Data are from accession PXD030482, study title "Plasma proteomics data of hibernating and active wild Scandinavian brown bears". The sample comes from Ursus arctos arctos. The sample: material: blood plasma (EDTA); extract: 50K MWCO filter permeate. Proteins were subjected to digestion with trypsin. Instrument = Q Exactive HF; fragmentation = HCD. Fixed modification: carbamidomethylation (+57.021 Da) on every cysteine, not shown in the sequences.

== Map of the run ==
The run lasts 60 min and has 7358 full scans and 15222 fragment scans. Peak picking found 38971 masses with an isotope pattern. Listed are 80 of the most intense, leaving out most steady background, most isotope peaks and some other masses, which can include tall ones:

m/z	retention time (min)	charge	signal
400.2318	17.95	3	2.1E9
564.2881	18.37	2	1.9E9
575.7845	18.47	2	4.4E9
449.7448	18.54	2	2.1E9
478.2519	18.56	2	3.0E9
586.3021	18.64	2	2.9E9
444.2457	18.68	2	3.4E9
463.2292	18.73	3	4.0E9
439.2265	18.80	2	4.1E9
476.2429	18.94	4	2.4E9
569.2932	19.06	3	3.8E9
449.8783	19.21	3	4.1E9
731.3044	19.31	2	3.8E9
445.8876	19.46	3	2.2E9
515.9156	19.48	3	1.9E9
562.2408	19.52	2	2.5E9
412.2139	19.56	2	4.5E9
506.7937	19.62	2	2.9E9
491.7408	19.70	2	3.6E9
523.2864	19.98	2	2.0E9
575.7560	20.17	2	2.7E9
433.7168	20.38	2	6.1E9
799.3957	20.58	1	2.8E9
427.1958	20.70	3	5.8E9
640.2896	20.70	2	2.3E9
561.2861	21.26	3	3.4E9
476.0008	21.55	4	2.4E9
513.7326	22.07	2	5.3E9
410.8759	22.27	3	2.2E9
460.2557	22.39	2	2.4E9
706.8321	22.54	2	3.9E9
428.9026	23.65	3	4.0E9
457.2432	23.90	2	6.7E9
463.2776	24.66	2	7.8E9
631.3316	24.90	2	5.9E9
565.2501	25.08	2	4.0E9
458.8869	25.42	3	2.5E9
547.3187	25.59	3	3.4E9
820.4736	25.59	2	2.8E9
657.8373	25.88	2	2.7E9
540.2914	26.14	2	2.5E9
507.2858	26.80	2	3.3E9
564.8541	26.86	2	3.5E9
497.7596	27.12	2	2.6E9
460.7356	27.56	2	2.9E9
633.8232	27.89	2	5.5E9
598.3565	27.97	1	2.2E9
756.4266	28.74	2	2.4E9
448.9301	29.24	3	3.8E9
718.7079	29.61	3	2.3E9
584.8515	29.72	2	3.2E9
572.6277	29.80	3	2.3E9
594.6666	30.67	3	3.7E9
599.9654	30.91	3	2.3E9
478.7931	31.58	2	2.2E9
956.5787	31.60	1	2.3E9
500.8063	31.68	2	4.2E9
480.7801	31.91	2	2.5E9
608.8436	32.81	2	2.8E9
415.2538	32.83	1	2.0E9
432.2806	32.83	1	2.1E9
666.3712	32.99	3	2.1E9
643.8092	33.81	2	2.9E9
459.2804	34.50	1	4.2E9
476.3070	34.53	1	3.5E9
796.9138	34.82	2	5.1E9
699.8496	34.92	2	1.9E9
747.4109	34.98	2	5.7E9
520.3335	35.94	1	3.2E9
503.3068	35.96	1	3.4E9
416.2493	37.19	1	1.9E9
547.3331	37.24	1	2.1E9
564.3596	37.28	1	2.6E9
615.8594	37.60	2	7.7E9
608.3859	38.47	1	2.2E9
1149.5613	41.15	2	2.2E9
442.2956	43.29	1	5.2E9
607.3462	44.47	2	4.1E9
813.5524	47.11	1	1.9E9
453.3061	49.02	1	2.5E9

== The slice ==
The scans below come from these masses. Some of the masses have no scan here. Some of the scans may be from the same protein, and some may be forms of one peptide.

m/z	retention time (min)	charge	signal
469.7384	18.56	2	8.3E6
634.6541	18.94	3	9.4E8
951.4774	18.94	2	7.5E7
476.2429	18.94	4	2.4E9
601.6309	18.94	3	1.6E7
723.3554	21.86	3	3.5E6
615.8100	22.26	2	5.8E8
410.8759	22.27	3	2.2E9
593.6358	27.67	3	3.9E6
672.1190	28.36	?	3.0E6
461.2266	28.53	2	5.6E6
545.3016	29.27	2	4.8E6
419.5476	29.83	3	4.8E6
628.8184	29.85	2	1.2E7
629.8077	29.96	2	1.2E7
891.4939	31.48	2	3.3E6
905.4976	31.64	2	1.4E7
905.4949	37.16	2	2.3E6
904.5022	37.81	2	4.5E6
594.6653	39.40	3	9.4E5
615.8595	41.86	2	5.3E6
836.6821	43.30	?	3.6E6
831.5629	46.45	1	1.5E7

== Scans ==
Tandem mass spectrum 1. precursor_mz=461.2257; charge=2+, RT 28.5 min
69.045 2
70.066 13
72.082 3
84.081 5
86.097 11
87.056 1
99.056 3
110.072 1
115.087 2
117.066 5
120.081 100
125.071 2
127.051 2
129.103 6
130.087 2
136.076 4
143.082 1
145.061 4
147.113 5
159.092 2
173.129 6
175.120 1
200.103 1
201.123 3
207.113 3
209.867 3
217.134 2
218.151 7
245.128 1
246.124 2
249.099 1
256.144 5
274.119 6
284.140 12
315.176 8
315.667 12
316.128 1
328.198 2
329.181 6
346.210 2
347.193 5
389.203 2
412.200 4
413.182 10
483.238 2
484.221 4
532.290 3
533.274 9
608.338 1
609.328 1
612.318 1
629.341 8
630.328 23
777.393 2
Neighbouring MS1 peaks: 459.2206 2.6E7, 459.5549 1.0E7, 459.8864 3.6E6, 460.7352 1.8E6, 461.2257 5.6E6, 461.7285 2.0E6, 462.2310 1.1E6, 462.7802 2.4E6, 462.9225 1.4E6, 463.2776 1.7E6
Matched peaks: immonium P at 70.066, immonium K-NH3 at 84.081, a2 at 117.066, immonium F at 120.081, b2-H2O at 127.051, y1-H2O at 129.103, y1-NH3 at 130.087, b2 at 145.061, y1 at 147.113, immonium W at 159.092, y2-NH3 at 201.123, internal-FP-CO at 217.134, y2 at 218.151, internal-FP at 245.128, internal-PW-CO at 256.144, b3-H2O at 274.119, internal-PW at 284.140, y5²⁺ at 315.667, internal-WQ[Deamidated] at 316.128, y3-H2O at 329.181, y3 at 347.193, y6²⁺ at 389.203, internal-PWQ[Deamidated] at 413.182, internal-PWQ[Deamidated]A at 484.221, y4 at 533.274, y5 at 630.328, y6 at 777.393
Possible identities: {"GSFPWQ[Deamidated]AK": "85%"}
Protein: Haptoglobin (A0A452S2W8, Ursus americanus)

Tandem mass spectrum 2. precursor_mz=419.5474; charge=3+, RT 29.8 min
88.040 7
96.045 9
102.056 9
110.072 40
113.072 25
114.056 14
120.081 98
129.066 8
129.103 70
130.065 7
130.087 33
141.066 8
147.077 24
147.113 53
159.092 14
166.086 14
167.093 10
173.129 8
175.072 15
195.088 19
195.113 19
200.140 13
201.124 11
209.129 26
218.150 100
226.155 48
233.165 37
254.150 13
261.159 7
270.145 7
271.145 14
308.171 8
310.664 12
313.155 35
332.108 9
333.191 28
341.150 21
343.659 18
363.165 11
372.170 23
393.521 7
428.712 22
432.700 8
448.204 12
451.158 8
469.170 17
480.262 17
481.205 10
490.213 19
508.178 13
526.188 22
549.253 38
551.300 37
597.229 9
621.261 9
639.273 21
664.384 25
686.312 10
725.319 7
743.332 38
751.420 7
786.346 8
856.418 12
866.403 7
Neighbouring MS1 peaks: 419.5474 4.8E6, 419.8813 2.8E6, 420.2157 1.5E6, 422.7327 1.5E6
Matched peaks: immonium D at 88.040, immonium H at 110.072, a1 at 113.072, immonium F at 120.081, y1-H2O at 129.103, y1-NH3 at 130.087, b1 at 141.066, y1 at 147.113, y3²⁺ at 167.093, internal-GH at 195.088, y2-H2O at 200.140, y2-NH3 at 201.124, y2 at 218.150, a2 at 226.155, internal-LF-CO at 233.165, b2 at 254.150, internal-LF at 261.159, internal-LGH at 308.171, internal-TDD at 332.108, y6²⁺ at 343.659, y7-H2O²⁺ at 363.165, y7²⁺ at 372.170, y8²⁺ at 428.712, y4 at 448.204, internal-HTDD at 469.170, y5 at 549.253, y6 at 686.312, y7-H2O at 725.319, y7 at 743.332, y8 at 856.418
Possible identities: {"[Delta:H(2)C(2)]-NLFLGHTDDAK": "90%"}
Protein: Haptoglobin (A0A452S2W8, Ursus americanus)

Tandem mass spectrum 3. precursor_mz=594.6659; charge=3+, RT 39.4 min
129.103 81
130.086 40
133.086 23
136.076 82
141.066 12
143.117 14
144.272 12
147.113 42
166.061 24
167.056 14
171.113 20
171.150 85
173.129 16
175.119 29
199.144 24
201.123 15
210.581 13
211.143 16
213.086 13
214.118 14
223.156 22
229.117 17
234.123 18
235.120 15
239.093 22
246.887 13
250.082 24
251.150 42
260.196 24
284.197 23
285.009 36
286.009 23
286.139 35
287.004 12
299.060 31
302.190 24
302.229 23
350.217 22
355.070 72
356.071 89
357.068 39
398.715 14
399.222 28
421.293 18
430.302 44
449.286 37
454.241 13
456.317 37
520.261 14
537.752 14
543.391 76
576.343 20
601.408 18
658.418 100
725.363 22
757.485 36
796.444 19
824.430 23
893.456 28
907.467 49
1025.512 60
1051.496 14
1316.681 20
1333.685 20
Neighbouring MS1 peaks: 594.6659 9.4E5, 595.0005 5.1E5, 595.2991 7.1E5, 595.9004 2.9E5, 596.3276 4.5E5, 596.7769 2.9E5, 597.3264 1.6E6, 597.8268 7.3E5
Matched peaks: y1-H2O at 129.103, y1-NH3 at 130.086, immonium Y at 136.076, y1 at 147.113, a2 at 171.150, b2 at 199.144, y2 at 260.196, internal-IGL at 284.197, internal-DIG at 286.139, internal-VLH at 350.217, internal-DIGL at 399.222, a4 at 421.293, y4 at 430.302, b4 at 449.286, y5 at 543.391, y6 at 658.418, y7 at 757.485, b7 at 824.430, b8-H2O at 893.456, b9 at 1025.512, y12-NH3 at 1316.681, y12 at 1333.685
Possible identities: {"VVLHPDYSNVDIGLIK": "99%"}
Protein: Haptoglobin (A0A452S2W8, Ursus americanus)

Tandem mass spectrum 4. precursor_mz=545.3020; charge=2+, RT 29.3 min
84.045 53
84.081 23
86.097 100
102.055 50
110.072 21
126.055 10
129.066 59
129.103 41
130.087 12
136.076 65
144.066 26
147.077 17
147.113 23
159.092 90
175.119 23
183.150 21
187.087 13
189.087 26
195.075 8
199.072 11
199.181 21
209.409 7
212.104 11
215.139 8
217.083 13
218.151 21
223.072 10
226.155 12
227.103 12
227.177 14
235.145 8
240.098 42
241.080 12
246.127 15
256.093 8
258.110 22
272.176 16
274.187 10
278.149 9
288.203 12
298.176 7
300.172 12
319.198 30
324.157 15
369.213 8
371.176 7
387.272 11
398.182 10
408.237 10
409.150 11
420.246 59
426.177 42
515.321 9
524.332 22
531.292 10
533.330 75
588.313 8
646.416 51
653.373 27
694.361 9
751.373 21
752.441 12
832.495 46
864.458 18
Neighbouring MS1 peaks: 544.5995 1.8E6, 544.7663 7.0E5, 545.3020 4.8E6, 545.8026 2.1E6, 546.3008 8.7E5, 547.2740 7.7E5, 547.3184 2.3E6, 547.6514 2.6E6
Matched peaks: immonium E-H2O at 84.045, immonium K-NH3 at 84.081, immonium L/I at 86.097, a1 at 102.055, y1-H2O at 129.103, y1-NH3 at 130.087, y1 at 147.113, immonium W at 159.092, internal-LL-CO at 199.181, internal-LT at 215.139, y2 at 218.151, internal-LL at 227.177, b2-H2O at 240.098, b2-NH3 at 241.080, b2 at 258.110, internal-WL-CO at 272.176, internal-WL at 300.172, y3 at 319.198, y7-NH3²⁺ at 408.237, y4 at 420.246, b3-H2O at 426.177, y5-H2O at 515.321, y5 at 533.330, y6 at 646.416, y7 at 832.495
Possible identities: {"EQWLLTTAK": "99%"}
Protein: Haptoglobin (A0A452S2W8, Ursus americanus)

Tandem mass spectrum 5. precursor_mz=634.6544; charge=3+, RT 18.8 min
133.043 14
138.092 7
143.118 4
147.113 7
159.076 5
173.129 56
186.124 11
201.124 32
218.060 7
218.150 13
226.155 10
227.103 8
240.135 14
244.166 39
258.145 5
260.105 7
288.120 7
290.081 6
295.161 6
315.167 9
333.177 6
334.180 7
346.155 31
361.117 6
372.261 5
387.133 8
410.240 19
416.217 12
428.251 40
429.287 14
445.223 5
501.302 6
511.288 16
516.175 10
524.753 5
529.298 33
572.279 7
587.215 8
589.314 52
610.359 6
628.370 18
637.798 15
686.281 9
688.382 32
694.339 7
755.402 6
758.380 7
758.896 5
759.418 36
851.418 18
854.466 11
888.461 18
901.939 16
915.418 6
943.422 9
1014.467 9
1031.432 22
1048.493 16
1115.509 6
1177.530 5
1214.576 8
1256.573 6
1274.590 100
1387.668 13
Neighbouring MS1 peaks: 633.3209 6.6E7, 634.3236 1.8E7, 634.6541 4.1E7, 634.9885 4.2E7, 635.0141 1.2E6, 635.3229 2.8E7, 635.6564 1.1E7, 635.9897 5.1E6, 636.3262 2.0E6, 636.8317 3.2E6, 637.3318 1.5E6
Matched peaks: immonium C(cam) at 133.043, y1 at 147.113, internal-TG at 159.076, a2 at 173.129, internal-GK at 186.124, b2 at 201.124, internal-CG at 218.060, y2-H2O at 226.155, internal-PE at 227.103, b3-H2O at 240.135, y2 at 244.166, b3 at 258.145, internal-VC at 260.105, internal-TGE at 288.120, internal-EC at 290.081, y5²⁺ at 295.161, internal-GEK at 315.167, internal-CGK at 346.155, internal-CEA at 361.117, y3 at 372.261, internal-PEC at 387.133, internal-TGEK at 416.217, internal-GEKL at 428.251, y4 at 429.287, internal-VCGK at 445.223, internal-PECE at 516.175, y9²⁺ at 524.753, internal-PECEA at 587.215, y5 at 589.314, b6-H2O at 610.359, b6 at 628.370, y11²⁺ at 637.798, internal-PECEAV at 686.281, y6 at 688.382, y12²⁺ at 694.339, y13²⁺ at 758.380, y7 at 759.418, y15²⁺ at 851.418, b8 at 854.466, y8 at 888.461, y16²⁺ at 901.939, y9 at 1048.493, y10 at 1177.530, b11 at 1214.576, y11-H2O at 1256.573, y11 at 1274.590, y12 at 1387.668
Possible identities: {"VTGEKLPECEAVCGKPK": "99%"}
Protein: Haptoglobin (A0A452S2W8, Ursus americanus)

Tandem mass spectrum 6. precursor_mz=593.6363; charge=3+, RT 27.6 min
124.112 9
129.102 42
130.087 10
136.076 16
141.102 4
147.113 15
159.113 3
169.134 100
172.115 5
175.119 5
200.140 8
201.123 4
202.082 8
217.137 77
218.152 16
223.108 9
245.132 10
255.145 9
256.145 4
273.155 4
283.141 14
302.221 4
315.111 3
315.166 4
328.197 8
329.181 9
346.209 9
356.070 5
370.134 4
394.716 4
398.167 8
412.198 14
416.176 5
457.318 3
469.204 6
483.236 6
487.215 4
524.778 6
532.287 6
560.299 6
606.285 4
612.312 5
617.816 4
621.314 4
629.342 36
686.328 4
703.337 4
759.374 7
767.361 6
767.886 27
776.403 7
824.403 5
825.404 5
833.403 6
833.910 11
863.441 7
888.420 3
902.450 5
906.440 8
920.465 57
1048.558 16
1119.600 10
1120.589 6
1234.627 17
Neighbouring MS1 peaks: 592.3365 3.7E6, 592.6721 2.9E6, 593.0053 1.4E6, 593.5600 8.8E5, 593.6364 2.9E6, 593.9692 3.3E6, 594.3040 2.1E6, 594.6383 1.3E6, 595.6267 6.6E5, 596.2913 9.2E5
Matched peaks: y1-H2O at 129.102, y1-NH3 at 130.087, y1 at 147.113, y2-H2O at 200.140, y2-NH3 at 201.123, internal-GGS at 202.082, a2 at 217.137, y2 at 218.152, b2 at 245.132, internal-KGS-H2O at 255.145, internal-KGS at 273.155, internal-DAK at 315.166, y3-H2O at 328.197, y3-NH3 at 329.181, y3 at 346.209, internal-PWQ at 412.198, internal-PWQA at 483.236, y9²⁺ at 524.778, y4 at 532.287, y10²⁺ at 560.299, y5-NH3 at 612.312, y11²⁺ at 617.816, y5 at 629.342, y6-NH3 at 759.374, y15²⁺ at 767.886, y6 at 776.403, y16-H2O²⁺ at 824.403, y16²⁺ at 833.403, y16²⁺ isotope at 833.910, y7 at 863.441, y8-H2O at 902.450, y8 at 920.465, y9 at 1048.558, y10 at 1119.600, y11 at 1234.627
Possible identities: {"IMGGSVDAKGSFPWQAK": "99%"}
Protein: Haptoglobin (A0A452S2W8, Ursus americanus)

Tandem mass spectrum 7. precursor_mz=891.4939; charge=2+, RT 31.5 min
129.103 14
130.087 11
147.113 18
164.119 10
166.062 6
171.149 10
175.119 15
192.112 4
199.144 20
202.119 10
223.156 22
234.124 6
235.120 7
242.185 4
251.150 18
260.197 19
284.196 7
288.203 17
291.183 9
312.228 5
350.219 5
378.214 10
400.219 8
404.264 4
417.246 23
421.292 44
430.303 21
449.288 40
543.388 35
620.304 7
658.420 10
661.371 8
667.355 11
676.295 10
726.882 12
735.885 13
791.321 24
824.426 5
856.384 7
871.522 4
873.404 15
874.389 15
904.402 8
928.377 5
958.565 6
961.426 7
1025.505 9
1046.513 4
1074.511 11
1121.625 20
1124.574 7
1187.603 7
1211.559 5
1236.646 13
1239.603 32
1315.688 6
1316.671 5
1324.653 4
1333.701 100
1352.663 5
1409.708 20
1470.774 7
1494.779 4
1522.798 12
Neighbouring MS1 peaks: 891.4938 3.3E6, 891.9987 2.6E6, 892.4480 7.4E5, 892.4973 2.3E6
Same neutral mass as scan 3, in a different charge state, but 8 min earlier. Shared peaks include that scan's b7, b9, y1, y2, y4, y5, y6 and y12.
Matched peaks: y1-H2O at 129.103, y1-NH3 at 130.087, y1 at 147.113, a2 at 171.149, b2 at 199.144, internal-LH-CO at 223.156, internal-HP at 235.120, y2-H2O at 242.185, internal-LH at 251.150, y2 at 260.197, internal-IGL at 284.196, b3 at 312.228, internal-VLH at 350.219, a4 at 421.292, y4 at 430.303, b4 at 449.288, y5 at 543.388, b11²⁺ at 620.304, y6 at 658.420, b6 at 661.371, y12²⁺ at 667.355, internal-PDYSNV at 676.295, y13-H2O²⁺ at 726.882, y13²⁺ at 735.885, b7 at 824.426, y8 at 871.522, y9 at 958.565, b9 at 1025.505, y10 at 1121.625, b10 at 1124.574, y11 at 1236.646, b11 at 1239.603, y12-H2O at 1315.688, y12-NH3 at 1316.671, y12 at 1333.701, b13 at 1409.708, y13 at 1470.774, b14 at 1522.798
Possible identities: {"VVLHPDYSNVDIGLIK": "99%"}
Protein: Haptoglobin (A0A452S2W8, Ursus americanus)

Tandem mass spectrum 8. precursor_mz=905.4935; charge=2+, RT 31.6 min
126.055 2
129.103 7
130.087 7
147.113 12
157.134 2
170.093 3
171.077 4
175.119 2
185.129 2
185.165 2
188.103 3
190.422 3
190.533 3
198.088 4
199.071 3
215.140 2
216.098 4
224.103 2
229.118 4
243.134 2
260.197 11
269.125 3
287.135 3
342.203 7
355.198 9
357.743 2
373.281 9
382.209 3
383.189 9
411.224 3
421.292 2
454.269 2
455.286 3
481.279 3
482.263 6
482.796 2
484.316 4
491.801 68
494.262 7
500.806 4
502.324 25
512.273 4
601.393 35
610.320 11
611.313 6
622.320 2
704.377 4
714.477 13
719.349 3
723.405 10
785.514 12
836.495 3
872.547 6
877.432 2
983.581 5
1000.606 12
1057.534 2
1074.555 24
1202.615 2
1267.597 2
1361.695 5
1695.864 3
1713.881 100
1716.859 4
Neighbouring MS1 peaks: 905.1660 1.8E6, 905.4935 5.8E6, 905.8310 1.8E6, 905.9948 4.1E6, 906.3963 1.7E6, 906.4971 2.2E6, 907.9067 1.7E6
Matched peaks: y1-H2O at 129.103, y1-NH3 at 130.087, y1 at 147.113, y2 at 260.197, y3 at 373.281, b13²⁺ at 719.349, b11 at 1267.597, y12 at 1361.695
Possible identities: {"VVLHPDYS[Formyl]NVDIGLIK": "25%", "[Formyl]-VVLHPDYSNVDIGLIK": "10%"}
Protein: Haptoglobin (A0A452S2W8, Ursus americanus), if the peptide is right

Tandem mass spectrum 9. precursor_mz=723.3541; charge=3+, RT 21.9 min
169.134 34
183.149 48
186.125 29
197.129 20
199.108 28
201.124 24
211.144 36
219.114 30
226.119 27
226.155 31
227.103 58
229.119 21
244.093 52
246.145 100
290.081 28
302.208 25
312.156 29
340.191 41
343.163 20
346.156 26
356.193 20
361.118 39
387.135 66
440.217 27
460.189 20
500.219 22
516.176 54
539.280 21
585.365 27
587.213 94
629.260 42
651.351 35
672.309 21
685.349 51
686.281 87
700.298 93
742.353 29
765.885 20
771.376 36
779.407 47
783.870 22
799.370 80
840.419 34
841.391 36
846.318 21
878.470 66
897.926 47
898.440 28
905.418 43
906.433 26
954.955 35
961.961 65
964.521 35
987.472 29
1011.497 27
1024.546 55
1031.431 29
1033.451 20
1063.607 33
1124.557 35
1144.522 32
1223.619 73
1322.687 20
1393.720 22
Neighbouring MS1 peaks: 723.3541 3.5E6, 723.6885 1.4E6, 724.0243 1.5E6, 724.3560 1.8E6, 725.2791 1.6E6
Matched peaks: a2 at 183.149, b2 at 211.144, y2-NH3 at 229.119, y2 at 246.145, internal-PVD at 312.156, b3 at 340.191, internal-VDQ at 343.163, internal-CGK at 346.156, y3-H2O at 356.193, internal-CEA at 361.118, internal-PEC at 387.135, internal-PVDQ at 440.217, internal-CEAV at 460.189, b4 at 500.219, internal-PECE at 516.176, internal-PVDQV at 539.280, internal-PECEA at 587.213, b5 at 629.260, internal-PKNPVD at 651.351, a6 at 672.309, y6 at 685.349, internal-PECEAV at 686.281, b6 at 700.298, b13²⁺ at 742.353, a7 at 771.376, b7 at 799.370, b15²⁺ at 840.419, b16²⁺ at 897.926, y16-NH3²⁺ at 906.433, b17²⁺ at 961.961, b18²⁺ at 1011.497, y9 at 1024.546, b10 at 1144.522
Possible identities: {"LPECEAVCGKPKNPVDQVQ": "95%"}
Protein: Haptoglobin (A0A452S2W8, Ursus americanus)

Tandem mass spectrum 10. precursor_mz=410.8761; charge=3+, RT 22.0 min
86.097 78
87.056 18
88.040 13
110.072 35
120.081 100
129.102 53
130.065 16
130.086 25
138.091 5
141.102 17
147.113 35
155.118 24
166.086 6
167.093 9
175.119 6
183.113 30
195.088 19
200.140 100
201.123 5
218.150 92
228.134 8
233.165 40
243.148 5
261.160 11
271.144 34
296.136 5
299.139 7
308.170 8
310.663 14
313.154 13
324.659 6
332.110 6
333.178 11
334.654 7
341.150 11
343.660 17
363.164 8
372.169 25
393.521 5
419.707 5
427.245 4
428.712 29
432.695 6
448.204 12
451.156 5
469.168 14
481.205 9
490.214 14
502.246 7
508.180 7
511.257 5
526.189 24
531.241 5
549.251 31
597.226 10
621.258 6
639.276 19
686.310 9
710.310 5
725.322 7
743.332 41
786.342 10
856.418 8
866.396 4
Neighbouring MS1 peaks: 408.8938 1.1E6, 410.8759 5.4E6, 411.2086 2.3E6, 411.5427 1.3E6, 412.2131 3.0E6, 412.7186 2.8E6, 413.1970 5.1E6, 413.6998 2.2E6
Compared with scan 2, the neutral mass is about 26.01 Da lighter. Recurring here: that scan's y4, y5, y6, y6²⁺, y7, y7²⁺, y8 and y8²⁺. Moved by the same mass: that scan's b2 to 228.134.
Matched peaks: immonium L/I at 86.097, a1 at 87.056, immonium D at 88.040, immonium H at 110.072, immonium F at 120.081, y1-H2O at 129.102, y1-NH3 at 130.086, y1 at 147.113, y3²⁺ at 167.093, internal-GH at 195.088, a2 at 200.140, y2-NH3 at 201.123, y2 at 218.150, b2 at 228.134, internal-LF-CO at 233.165, internal-LF at 261.160, internal-GHT at 296.136, internal-LGH at 308.170, internal-TDD at 332.110, y3 at 333.178, y6-H2O²⁺ at 334.654, y6²⁺ at 343.660, y7-H2O²⁺ at 363.164, y7²⁺ at 372.169, y8-H2O²⁺ at 419.707, y8²⁺ at 428.712, y4 at 448.204, internal-HTDD at 469.168, y9²⁺ at 502.246, y5-H2O at 531.241, y5 at 549.251, y6 at 686.310, y7-H2O at 725.322, y7 at 743.332, y8 at 856.418
Possible identities: {"NLFLGHTDDAK": "99%"}
Protein: Haptoglobin (A0A452S2W8, Ursus americanus)

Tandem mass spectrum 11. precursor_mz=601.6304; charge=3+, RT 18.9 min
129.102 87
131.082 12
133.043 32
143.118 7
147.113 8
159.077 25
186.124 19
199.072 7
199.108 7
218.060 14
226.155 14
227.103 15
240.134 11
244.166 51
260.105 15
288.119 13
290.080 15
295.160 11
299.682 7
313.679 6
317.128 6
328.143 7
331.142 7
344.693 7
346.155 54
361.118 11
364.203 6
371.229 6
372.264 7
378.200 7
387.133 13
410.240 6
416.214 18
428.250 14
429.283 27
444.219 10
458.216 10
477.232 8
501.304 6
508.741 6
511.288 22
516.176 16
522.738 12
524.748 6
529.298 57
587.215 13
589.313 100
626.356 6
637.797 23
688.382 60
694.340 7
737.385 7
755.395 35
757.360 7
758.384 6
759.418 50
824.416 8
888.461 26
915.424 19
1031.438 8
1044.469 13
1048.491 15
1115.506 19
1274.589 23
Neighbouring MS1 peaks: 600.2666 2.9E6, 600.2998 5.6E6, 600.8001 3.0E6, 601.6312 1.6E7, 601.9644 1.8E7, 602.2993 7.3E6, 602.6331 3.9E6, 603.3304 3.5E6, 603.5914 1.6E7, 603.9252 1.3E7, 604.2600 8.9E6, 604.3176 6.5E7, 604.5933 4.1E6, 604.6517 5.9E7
Against scan 5, the neutral mass is about 99.07 Da lighter. The two peak together, so the shorter may have broken off the longer in the ion source. The peaks in common include scan 5's y7, y8, y9, y9²⁺, y11, y11²⁺, y12²⁺ and y13²⁺. Shifted by that mass: scan 5's b3 to 159.077 (b2 here), b6 to 529.298 (b5 here), b8 to 755.395 (b7 here), b11 to 1115.506 (b10 here).
Matched peaks: y1-H2O at 129.102, a2 at 131.082, immonium C(cam) at 133.043, y1 at 147.113, b2 at 159.077, internal-GK at 186.124, internal-PE-CO at 199.108, internal-CG at 218.060, y2-H2O at 226.155, internal-PE at 227.103, y2 at 244.166, internal-VC at 260.105, b3 at 288.119, internal-EC at 290.080, y5²⁺ at 295.160, b6²⁺ at 313.679, internal-VCG at 317.128, internal-AVC at 331.142, y6²⁺ at 344.693, internal-CGK at 346.155, internal-CEA at 361.118, internal-EKL at 371.229, y3 at 372.264, b7²⁺ at 378.200, internal-PEC at 387.133, b4 at 416.214, internal-GEKL at 428.250, y4 at 429.283, b8²⁺ at 458.216, a5 at 501.304, b5-H2O at 511.288, internal-PECE at 516.176, b9²⁺ at 522.738, y9²⁺ at 524.748, b5 at 529.298, internal-PECEA at 587.215, y5 at 589.313, b6 at 626.356, y11²⁺ at 637.797, y6 at 688.382, y12²⁺ at 694.340, b7-H2O at 737.385, b7 at 755.395, y13²⁺ at 758.384, y7 at 759.418, y8 at 888.461, b8 at 915.424, b9 at 1044.469, y9 at 1048.491, b10 at 1115.506, y11 at 1274.589
Possible identities: {"TGEKLPECEAVCGKPK": "99%"}
Protein: Haptoglobin (A0A452S2W8, Ursus americanus)

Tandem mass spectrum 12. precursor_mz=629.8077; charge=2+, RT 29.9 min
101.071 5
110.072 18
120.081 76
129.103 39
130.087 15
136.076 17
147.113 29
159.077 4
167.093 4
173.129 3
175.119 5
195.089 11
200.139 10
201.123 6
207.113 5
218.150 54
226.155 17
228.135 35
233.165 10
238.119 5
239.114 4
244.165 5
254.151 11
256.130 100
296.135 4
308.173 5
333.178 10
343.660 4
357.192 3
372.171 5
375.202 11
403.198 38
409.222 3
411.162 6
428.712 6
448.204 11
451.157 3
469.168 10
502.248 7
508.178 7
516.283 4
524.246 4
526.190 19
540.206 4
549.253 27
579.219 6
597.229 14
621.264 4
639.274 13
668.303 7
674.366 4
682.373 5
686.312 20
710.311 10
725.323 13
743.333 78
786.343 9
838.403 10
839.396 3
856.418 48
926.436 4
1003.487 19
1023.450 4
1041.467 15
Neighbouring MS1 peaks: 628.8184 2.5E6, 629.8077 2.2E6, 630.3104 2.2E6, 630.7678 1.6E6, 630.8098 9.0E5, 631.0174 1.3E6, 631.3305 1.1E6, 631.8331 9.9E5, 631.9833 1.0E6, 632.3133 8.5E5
Against scan 10, the neutral mass is about 27.99 Da heavier. Recurring here: scan 10's y5, y6, y6²⁺, y7, y7²⁺, y8, y8²⁺ and y9²⁺. Shifted by that mass: that scan's b2 to 256.130.
Matched peaks: immonium H at 110.072, immonium F at 120.081, y1-H2O at 129.103, y1-NH3 at 130.087, y1 at 147.113, internal-GH-CO at 167.093, internal-GH at 195.089, y2-H2O at 200.139, y2-NH3 at 201.123, y2 at 218.150, a2 at 228.135, b2-H2O at 238.119, internal-HT at 239.114, b2 at 256.130, internal-GHT at 296.135, internal-LGH at 308.173, y3 at 333.178, y6²⁺ at 343.660, y7²⁺ at 372.171, a3 at 375.202, b3 at 403.198, internal-LGHT at 409.222, internal-GHTD at 411.162, y8²⁺ at 428.712, y4 at 448.204, internal-HTDD at 469.168, y9²⁺ at 502.248, b4 at 516.283, y5 at 549.253, y6-H2O at 668.303, y6 at 686.312, y7-H2O at 725.323, y7 at 743.333, y8-H2O at 838.403, y8-NH3 at 839.396, y8 at 856.418, b8 at 926.436, y9 at 1003.487, b9-H2O at 1023.450, b9 at 1041.467
Possible identities: {"[Formyl]-NLFLGHTDDAK": "90%"}
Protein: Haptoglobin (A0A452S2W8, Ursus americanus)

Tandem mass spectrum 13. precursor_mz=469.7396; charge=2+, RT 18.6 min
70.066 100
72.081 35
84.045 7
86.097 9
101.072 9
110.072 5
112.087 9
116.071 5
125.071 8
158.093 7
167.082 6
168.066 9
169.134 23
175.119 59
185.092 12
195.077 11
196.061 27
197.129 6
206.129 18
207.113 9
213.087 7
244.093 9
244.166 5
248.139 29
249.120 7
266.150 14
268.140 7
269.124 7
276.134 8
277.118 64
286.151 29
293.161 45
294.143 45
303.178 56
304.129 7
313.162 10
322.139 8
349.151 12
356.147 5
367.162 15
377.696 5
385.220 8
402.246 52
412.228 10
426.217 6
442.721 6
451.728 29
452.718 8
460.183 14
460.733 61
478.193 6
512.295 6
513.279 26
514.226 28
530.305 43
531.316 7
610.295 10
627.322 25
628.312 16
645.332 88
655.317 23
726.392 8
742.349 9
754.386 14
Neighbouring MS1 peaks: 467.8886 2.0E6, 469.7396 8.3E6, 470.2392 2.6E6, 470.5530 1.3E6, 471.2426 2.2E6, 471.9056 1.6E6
Matched peaks: immonium P at 70.066, immonium V at 72.081, immonium Q-NH3 at 84.045, immonium Q at 101.072, immonium R-NH3 at 112.087, y1-NH3 at 158.093, a2 at 167.082, internal-PV-CO at 169.134, y1 at 175.119, b2 at 195.077, internal-PV at 197.129, internal-DQ at 244.093, a3 at 266.150, b3-H2O at 276.134, b3-NH3 at 277.118, y2-NH3 at 286.151, b3 at 294.143, y2 at 303.178, y3-NH3 at 385.220, y3 at 402.246, y7-H2O²⁺ at 412.228, precursor-H2O²⁺ at 460.733, y4-H2O at 512.295, y4-NH3 at 513.279, y4 at 530.305, y5-H2O at 627.322, y5 at 645.332, y6-H2O at 726.392
Possible identities: {"N[Ammonia-loss]PVDQVQR": "75%"}
Protein: Haptoglobin (A0A452S2W8, Ursus americanus), if the peptide is right

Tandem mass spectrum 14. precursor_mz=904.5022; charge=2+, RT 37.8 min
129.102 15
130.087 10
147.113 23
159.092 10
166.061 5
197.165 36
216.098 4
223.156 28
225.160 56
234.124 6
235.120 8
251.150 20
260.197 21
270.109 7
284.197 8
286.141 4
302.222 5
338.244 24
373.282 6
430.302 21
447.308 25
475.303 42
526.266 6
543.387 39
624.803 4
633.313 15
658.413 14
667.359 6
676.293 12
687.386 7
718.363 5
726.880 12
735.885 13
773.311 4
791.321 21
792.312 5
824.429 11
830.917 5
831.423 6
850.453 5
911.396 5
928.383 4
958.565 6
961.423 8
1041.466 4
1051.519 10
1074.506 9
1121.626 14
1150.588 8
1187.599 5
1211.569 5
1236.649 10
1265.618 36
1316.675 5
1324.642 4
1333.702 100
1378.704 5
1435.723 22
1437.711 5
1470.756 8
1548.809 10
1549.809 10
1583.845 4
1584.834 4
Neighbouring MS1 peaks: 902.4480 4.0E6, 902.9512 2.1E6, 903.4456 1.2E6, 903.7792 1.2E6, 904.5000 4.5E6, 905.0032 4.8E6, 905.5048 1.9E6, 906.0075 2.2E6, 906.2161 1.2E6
Compared with scan 3, this peptide measures about 26.01 Da heavier. The peaks in common include that scan's y1, y2, y4, y5, y6 and y12. Moved by the same mass: scan 3's b2 to 225.160, b4 to 475.303, b7 to 850.453, b9 to 1051.519.
Matched peaks: y1-H2O at 129.102, y1-NH3 at 130.087, y1 at 147.113, a2 at 197.165, internal-LH-CO at 223.156, b2 at 225.160, internal-HP at 235.120, internal-LH at 251.150, y2 at 260.197, internal-IGL at 284.197, internal-DIG at 286.141, b3 at 338.244, y3 at 373.282, y4 at 430.302, a4 at 447.308, b4 at 475.303, b9²⁺ at 526.266, y5 at 543.387, b11-NH3²⁺ at 624.803, b11²⁺ at 633.313, y6 at 658.413, y12²⁺ at 667.359, internal-PDYSNV at 676.293, b6 at 687.386, b13²⁺ at 718.363, y13-H2O²⁺ at 726.880, y13²⁺ at 735.885, b7 at 850.453, y9 at 958.565, b9 at 1051.519, y10 at 1121.626, b10 at 1150.588, y11 at 1236.649, b11 at 1265.618, y12-NH3 at 1316.675, y12 at 1333.702, b12 at 1378.704, b13 at 1435.723, y13 at 1470.756, b14 at 1548.809, b14 isotope at 1549.809, y14 at 1583.845
Possible identities: {"[Delta:H(2)C(2)]-VVLHPDYSNVDIGLIK": "70%"}
Protein: Haptoglobin (A0A452S2W8, Ursus americanus), if the peptide is right

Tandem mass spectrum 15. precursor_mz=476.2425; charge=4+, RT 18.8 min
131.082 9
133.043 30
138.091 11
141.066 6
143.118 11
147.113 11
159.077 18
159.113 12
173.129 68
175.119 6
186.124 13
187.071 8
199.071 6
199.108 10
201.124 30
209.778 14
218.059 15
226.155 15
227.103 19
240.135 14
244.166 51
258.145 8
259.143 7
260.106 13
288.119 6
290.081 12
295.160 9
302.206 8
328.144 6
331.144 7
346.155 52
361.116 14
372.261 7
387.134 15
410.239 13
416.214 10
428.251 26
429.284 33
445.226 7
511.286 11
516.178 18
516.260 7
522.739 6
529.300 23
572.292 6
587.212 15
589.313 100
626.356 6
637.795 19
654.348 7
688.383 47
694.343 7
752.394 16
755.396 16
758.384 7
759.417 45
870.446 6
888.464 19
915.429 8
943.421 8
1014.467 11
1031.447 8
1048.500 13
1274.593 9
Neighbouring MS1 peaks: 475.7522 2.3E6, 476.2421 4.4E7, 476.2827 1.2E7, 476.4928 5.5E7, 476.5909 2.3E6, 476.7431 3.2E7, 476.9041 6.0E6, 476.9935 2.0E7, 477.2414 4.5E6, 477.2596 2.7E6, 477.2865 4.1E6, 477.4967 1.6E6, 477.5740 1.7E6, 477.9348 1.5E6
The same neutral mass as scan 5, in a different charge state and at about the same time. The peaks in common include scan 5's y6, y7, y8, y9, y11, y11²⁺, y12²⁺ and y13²⁺.
Matched peaks: internal-TG-CO at 131.082, immonium C(cam) at 133.043, internal-TG-H2O at 141.066, y1 at 147.113, internal-TG at 159.077, a2 at 173.129, internal-GK at 186.124, internal-GE at 187.071, internal-PE-CO at 199.108, b2 at 201.124, internal-CG at 218.059, y2-H2O at 226.155, internal-PE at 227.103, b3-H2O at 240.135, y2 at 244.166, b3 at 258.145, internal-VC at 260.106, internal-TGE at 288.119, internal-EC at 290.081, y5²⁺ at 295.160, internal-AVC at 331.144, internal-CGK at 346.155, internal-CEA at 361.116, y3 at 372.261, internal-PEC at 387.134, internal-TGEK at 416.214, internal-GEKL at 428.251, y4 at 429.284, internal-VCGK at 445.226, internal-PECE at 516.178, y5-NH3 at 572.292, internal-PECEA at 587.212, y5 at 589.313, y11²⁺ at 637.795, y6 at 688.383, y12²⁺ at 694.343, y13²⁺ at 758.384, y7 at 759.417, y8-H2O at 870.446, y8 at 888.464, y9 at 1048.500, y11 at 1274.593
Possible identities: {"VTGEKLPECEAVCGKPK": "99%"}
Protein: Haptoglobin (A0A452S2W8, Ursus americanus)

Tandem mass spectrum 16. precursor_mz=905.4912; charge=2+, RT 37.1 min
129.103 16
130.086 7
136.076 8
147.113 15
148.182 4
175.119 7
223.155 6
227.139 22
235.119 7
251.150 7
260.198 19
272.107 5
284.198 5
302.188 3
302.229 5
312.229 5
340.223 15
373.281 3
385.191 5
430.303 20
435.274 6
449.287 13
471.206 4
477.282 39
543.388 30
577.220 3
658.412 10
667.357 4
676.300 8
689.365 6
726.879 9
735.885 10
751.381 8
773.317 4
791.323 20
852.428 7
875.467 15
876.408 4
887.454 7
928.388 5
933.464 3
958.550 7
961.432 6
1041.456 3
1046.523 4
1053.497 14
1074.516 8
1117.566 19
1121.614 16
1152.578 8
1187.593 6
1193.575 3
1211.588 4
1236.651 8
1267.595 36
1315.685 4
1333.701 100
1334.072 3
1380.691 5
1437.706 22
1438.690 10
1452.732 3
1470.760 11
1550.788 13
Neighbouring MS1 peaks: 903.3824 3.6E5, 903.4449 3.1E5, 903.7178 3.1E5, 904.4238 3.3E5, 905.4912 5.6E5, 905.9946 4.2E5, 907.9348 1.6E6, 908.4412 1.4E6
Against scan 3, this peptide measures about 27.99 Da heavier. Shared peaks include scan 3's y1, y2, y4, y5, y6 and y12. Shifted by that mass: scan 3's b2 to 227.139, b4 to 477.282, b7 to 852.428, b9 to 1053.497.
Matched peaks: y1-H2O at 129.103, y1-NH3 at 130.086, immonium Y at 136.076, y1 at 147.113, internal-LH-CO at 223.155, b2 at 227.139, internal-HP at 235.119, internal-LH at 251.150, y2 at 260.198, internal-IGL at 284.198, a3 at 312.229, b3 at 340.223, y3 at 373.281, y4 at 430.303, a4 at 449.287, b4 at 477.282, y5 at 543.388, y6 at 658.412, y12²⁺ at 667.357, b6 at 689.365, y13-H2O²⁺ at 726.879, y13²⁺ at 735.885, b7 at 852.428, y9 at 958.550, b9 at 1053.497, y10 at 1121.614, b10 at 1152.578, y11 at 1236.651, b11 at 1267.595, y12-H2O at 1315.685, y12 at 1333.701, b12 at 1380.691, b13 at 1437.706, y13 at 1470.760, b14 at 1550.788
Possible identities: {"[Formyl]-VVLHPDYSNVDIGLIK": "85%"}
Protein: Haptoglobin (A0A452S2W8, Ursus americanus)

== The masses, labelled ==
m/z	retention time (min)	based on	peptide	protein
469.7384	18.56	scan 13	N[Ammonia-loss]PVDQVQR (uncertain)	Haptoglobin (A0A452S2W8), if the peptide is right
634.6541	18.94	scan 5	VTGEKLPECEAVCGKPK	Haptoglobin (A0A452S2W8)
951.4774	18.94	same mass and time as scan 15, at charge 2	VTGEKLPECEAVCGKPK	Haptoglobin (A0A452S2W8)
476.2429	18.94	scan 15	VTGEKLPECEAVCGKPK	Haptoglobin (A0A452S2W8)
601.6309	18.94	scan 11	TGEKLPECEAVCGKPK	Haptoglobin (A0A452S2W8)
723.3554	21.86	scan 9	LPECEAVCGKPKNPVDQVQ	Haptoglobin (A0A452S2W8)
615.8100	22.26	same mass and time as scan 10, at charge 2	NLFLGHTDDAK	Haptoglobin (A0A452S2W8)
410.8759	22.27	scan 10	NLFLGHTDDAK	Haptoglobin (A0A452S2W8)
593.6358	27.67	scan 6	IMGGSVDAKGSFPWQAK	Haptoglobin (A0A452S2W8)
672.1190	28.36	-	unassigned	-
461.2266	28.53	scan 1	GSFPWQ[Deamidated]AK	Haptoglobin (A0A452S2W8)
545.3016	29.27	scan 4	EQWLLTTAK	Haptoglobin (A0A452S2W8)
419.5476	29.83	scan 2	[Delta:H(2)C(2)]-NLFLGHTDDAK	Haptoglobin (A0A452S2W8)
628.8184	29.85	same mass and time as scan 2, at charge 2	[Delta:H(2)C(2)]-NLFLGHTDDAK	Haptoglobin (A0A452S2W8)
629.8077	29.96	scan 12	[Formyl]-NLFLGHTDDAK	Haptoglobin (A0A452S2W8)
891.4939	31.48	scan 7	VVLHPDYSNVDIGLIK	Haptoglobin (A0A452S2W8)
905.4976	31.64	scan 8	VVLHPDYS[Formyl]NVDIGLIK (only a guess)	Haptoglobin (A0A452S2W8), if the peptide is right
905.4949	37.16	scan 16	[Formyl]-VVLHPDYSNVDIGLIK	Haptoglobin (A0A452S2W8)
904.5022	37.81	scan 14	[Delta:H(2)C(2)]-VVLHPDYSNVDIGLIK (uncertain)	Haptoglobin (A0A452S2W8), if the peptide is right
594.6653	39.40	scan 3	VVLHPDYSNVDIGLIK	Haptoglobin (A0A452S2W8)
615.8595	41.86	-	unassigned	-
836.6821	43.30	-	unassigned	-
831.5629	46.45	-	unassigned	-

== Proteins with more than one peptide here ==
- Scans 1, 2, 3, 4, 5, 6, 7, 9, 10, 11, 12, 15 and 16: 8 peptides of Haptoglobin (A0A452S2W8, Ursus americanus). These scans cover residues 77-100, 102-118, 134-153 and 176-191 of its 346 residues. Scans 8, 13 and 14 may belong here too.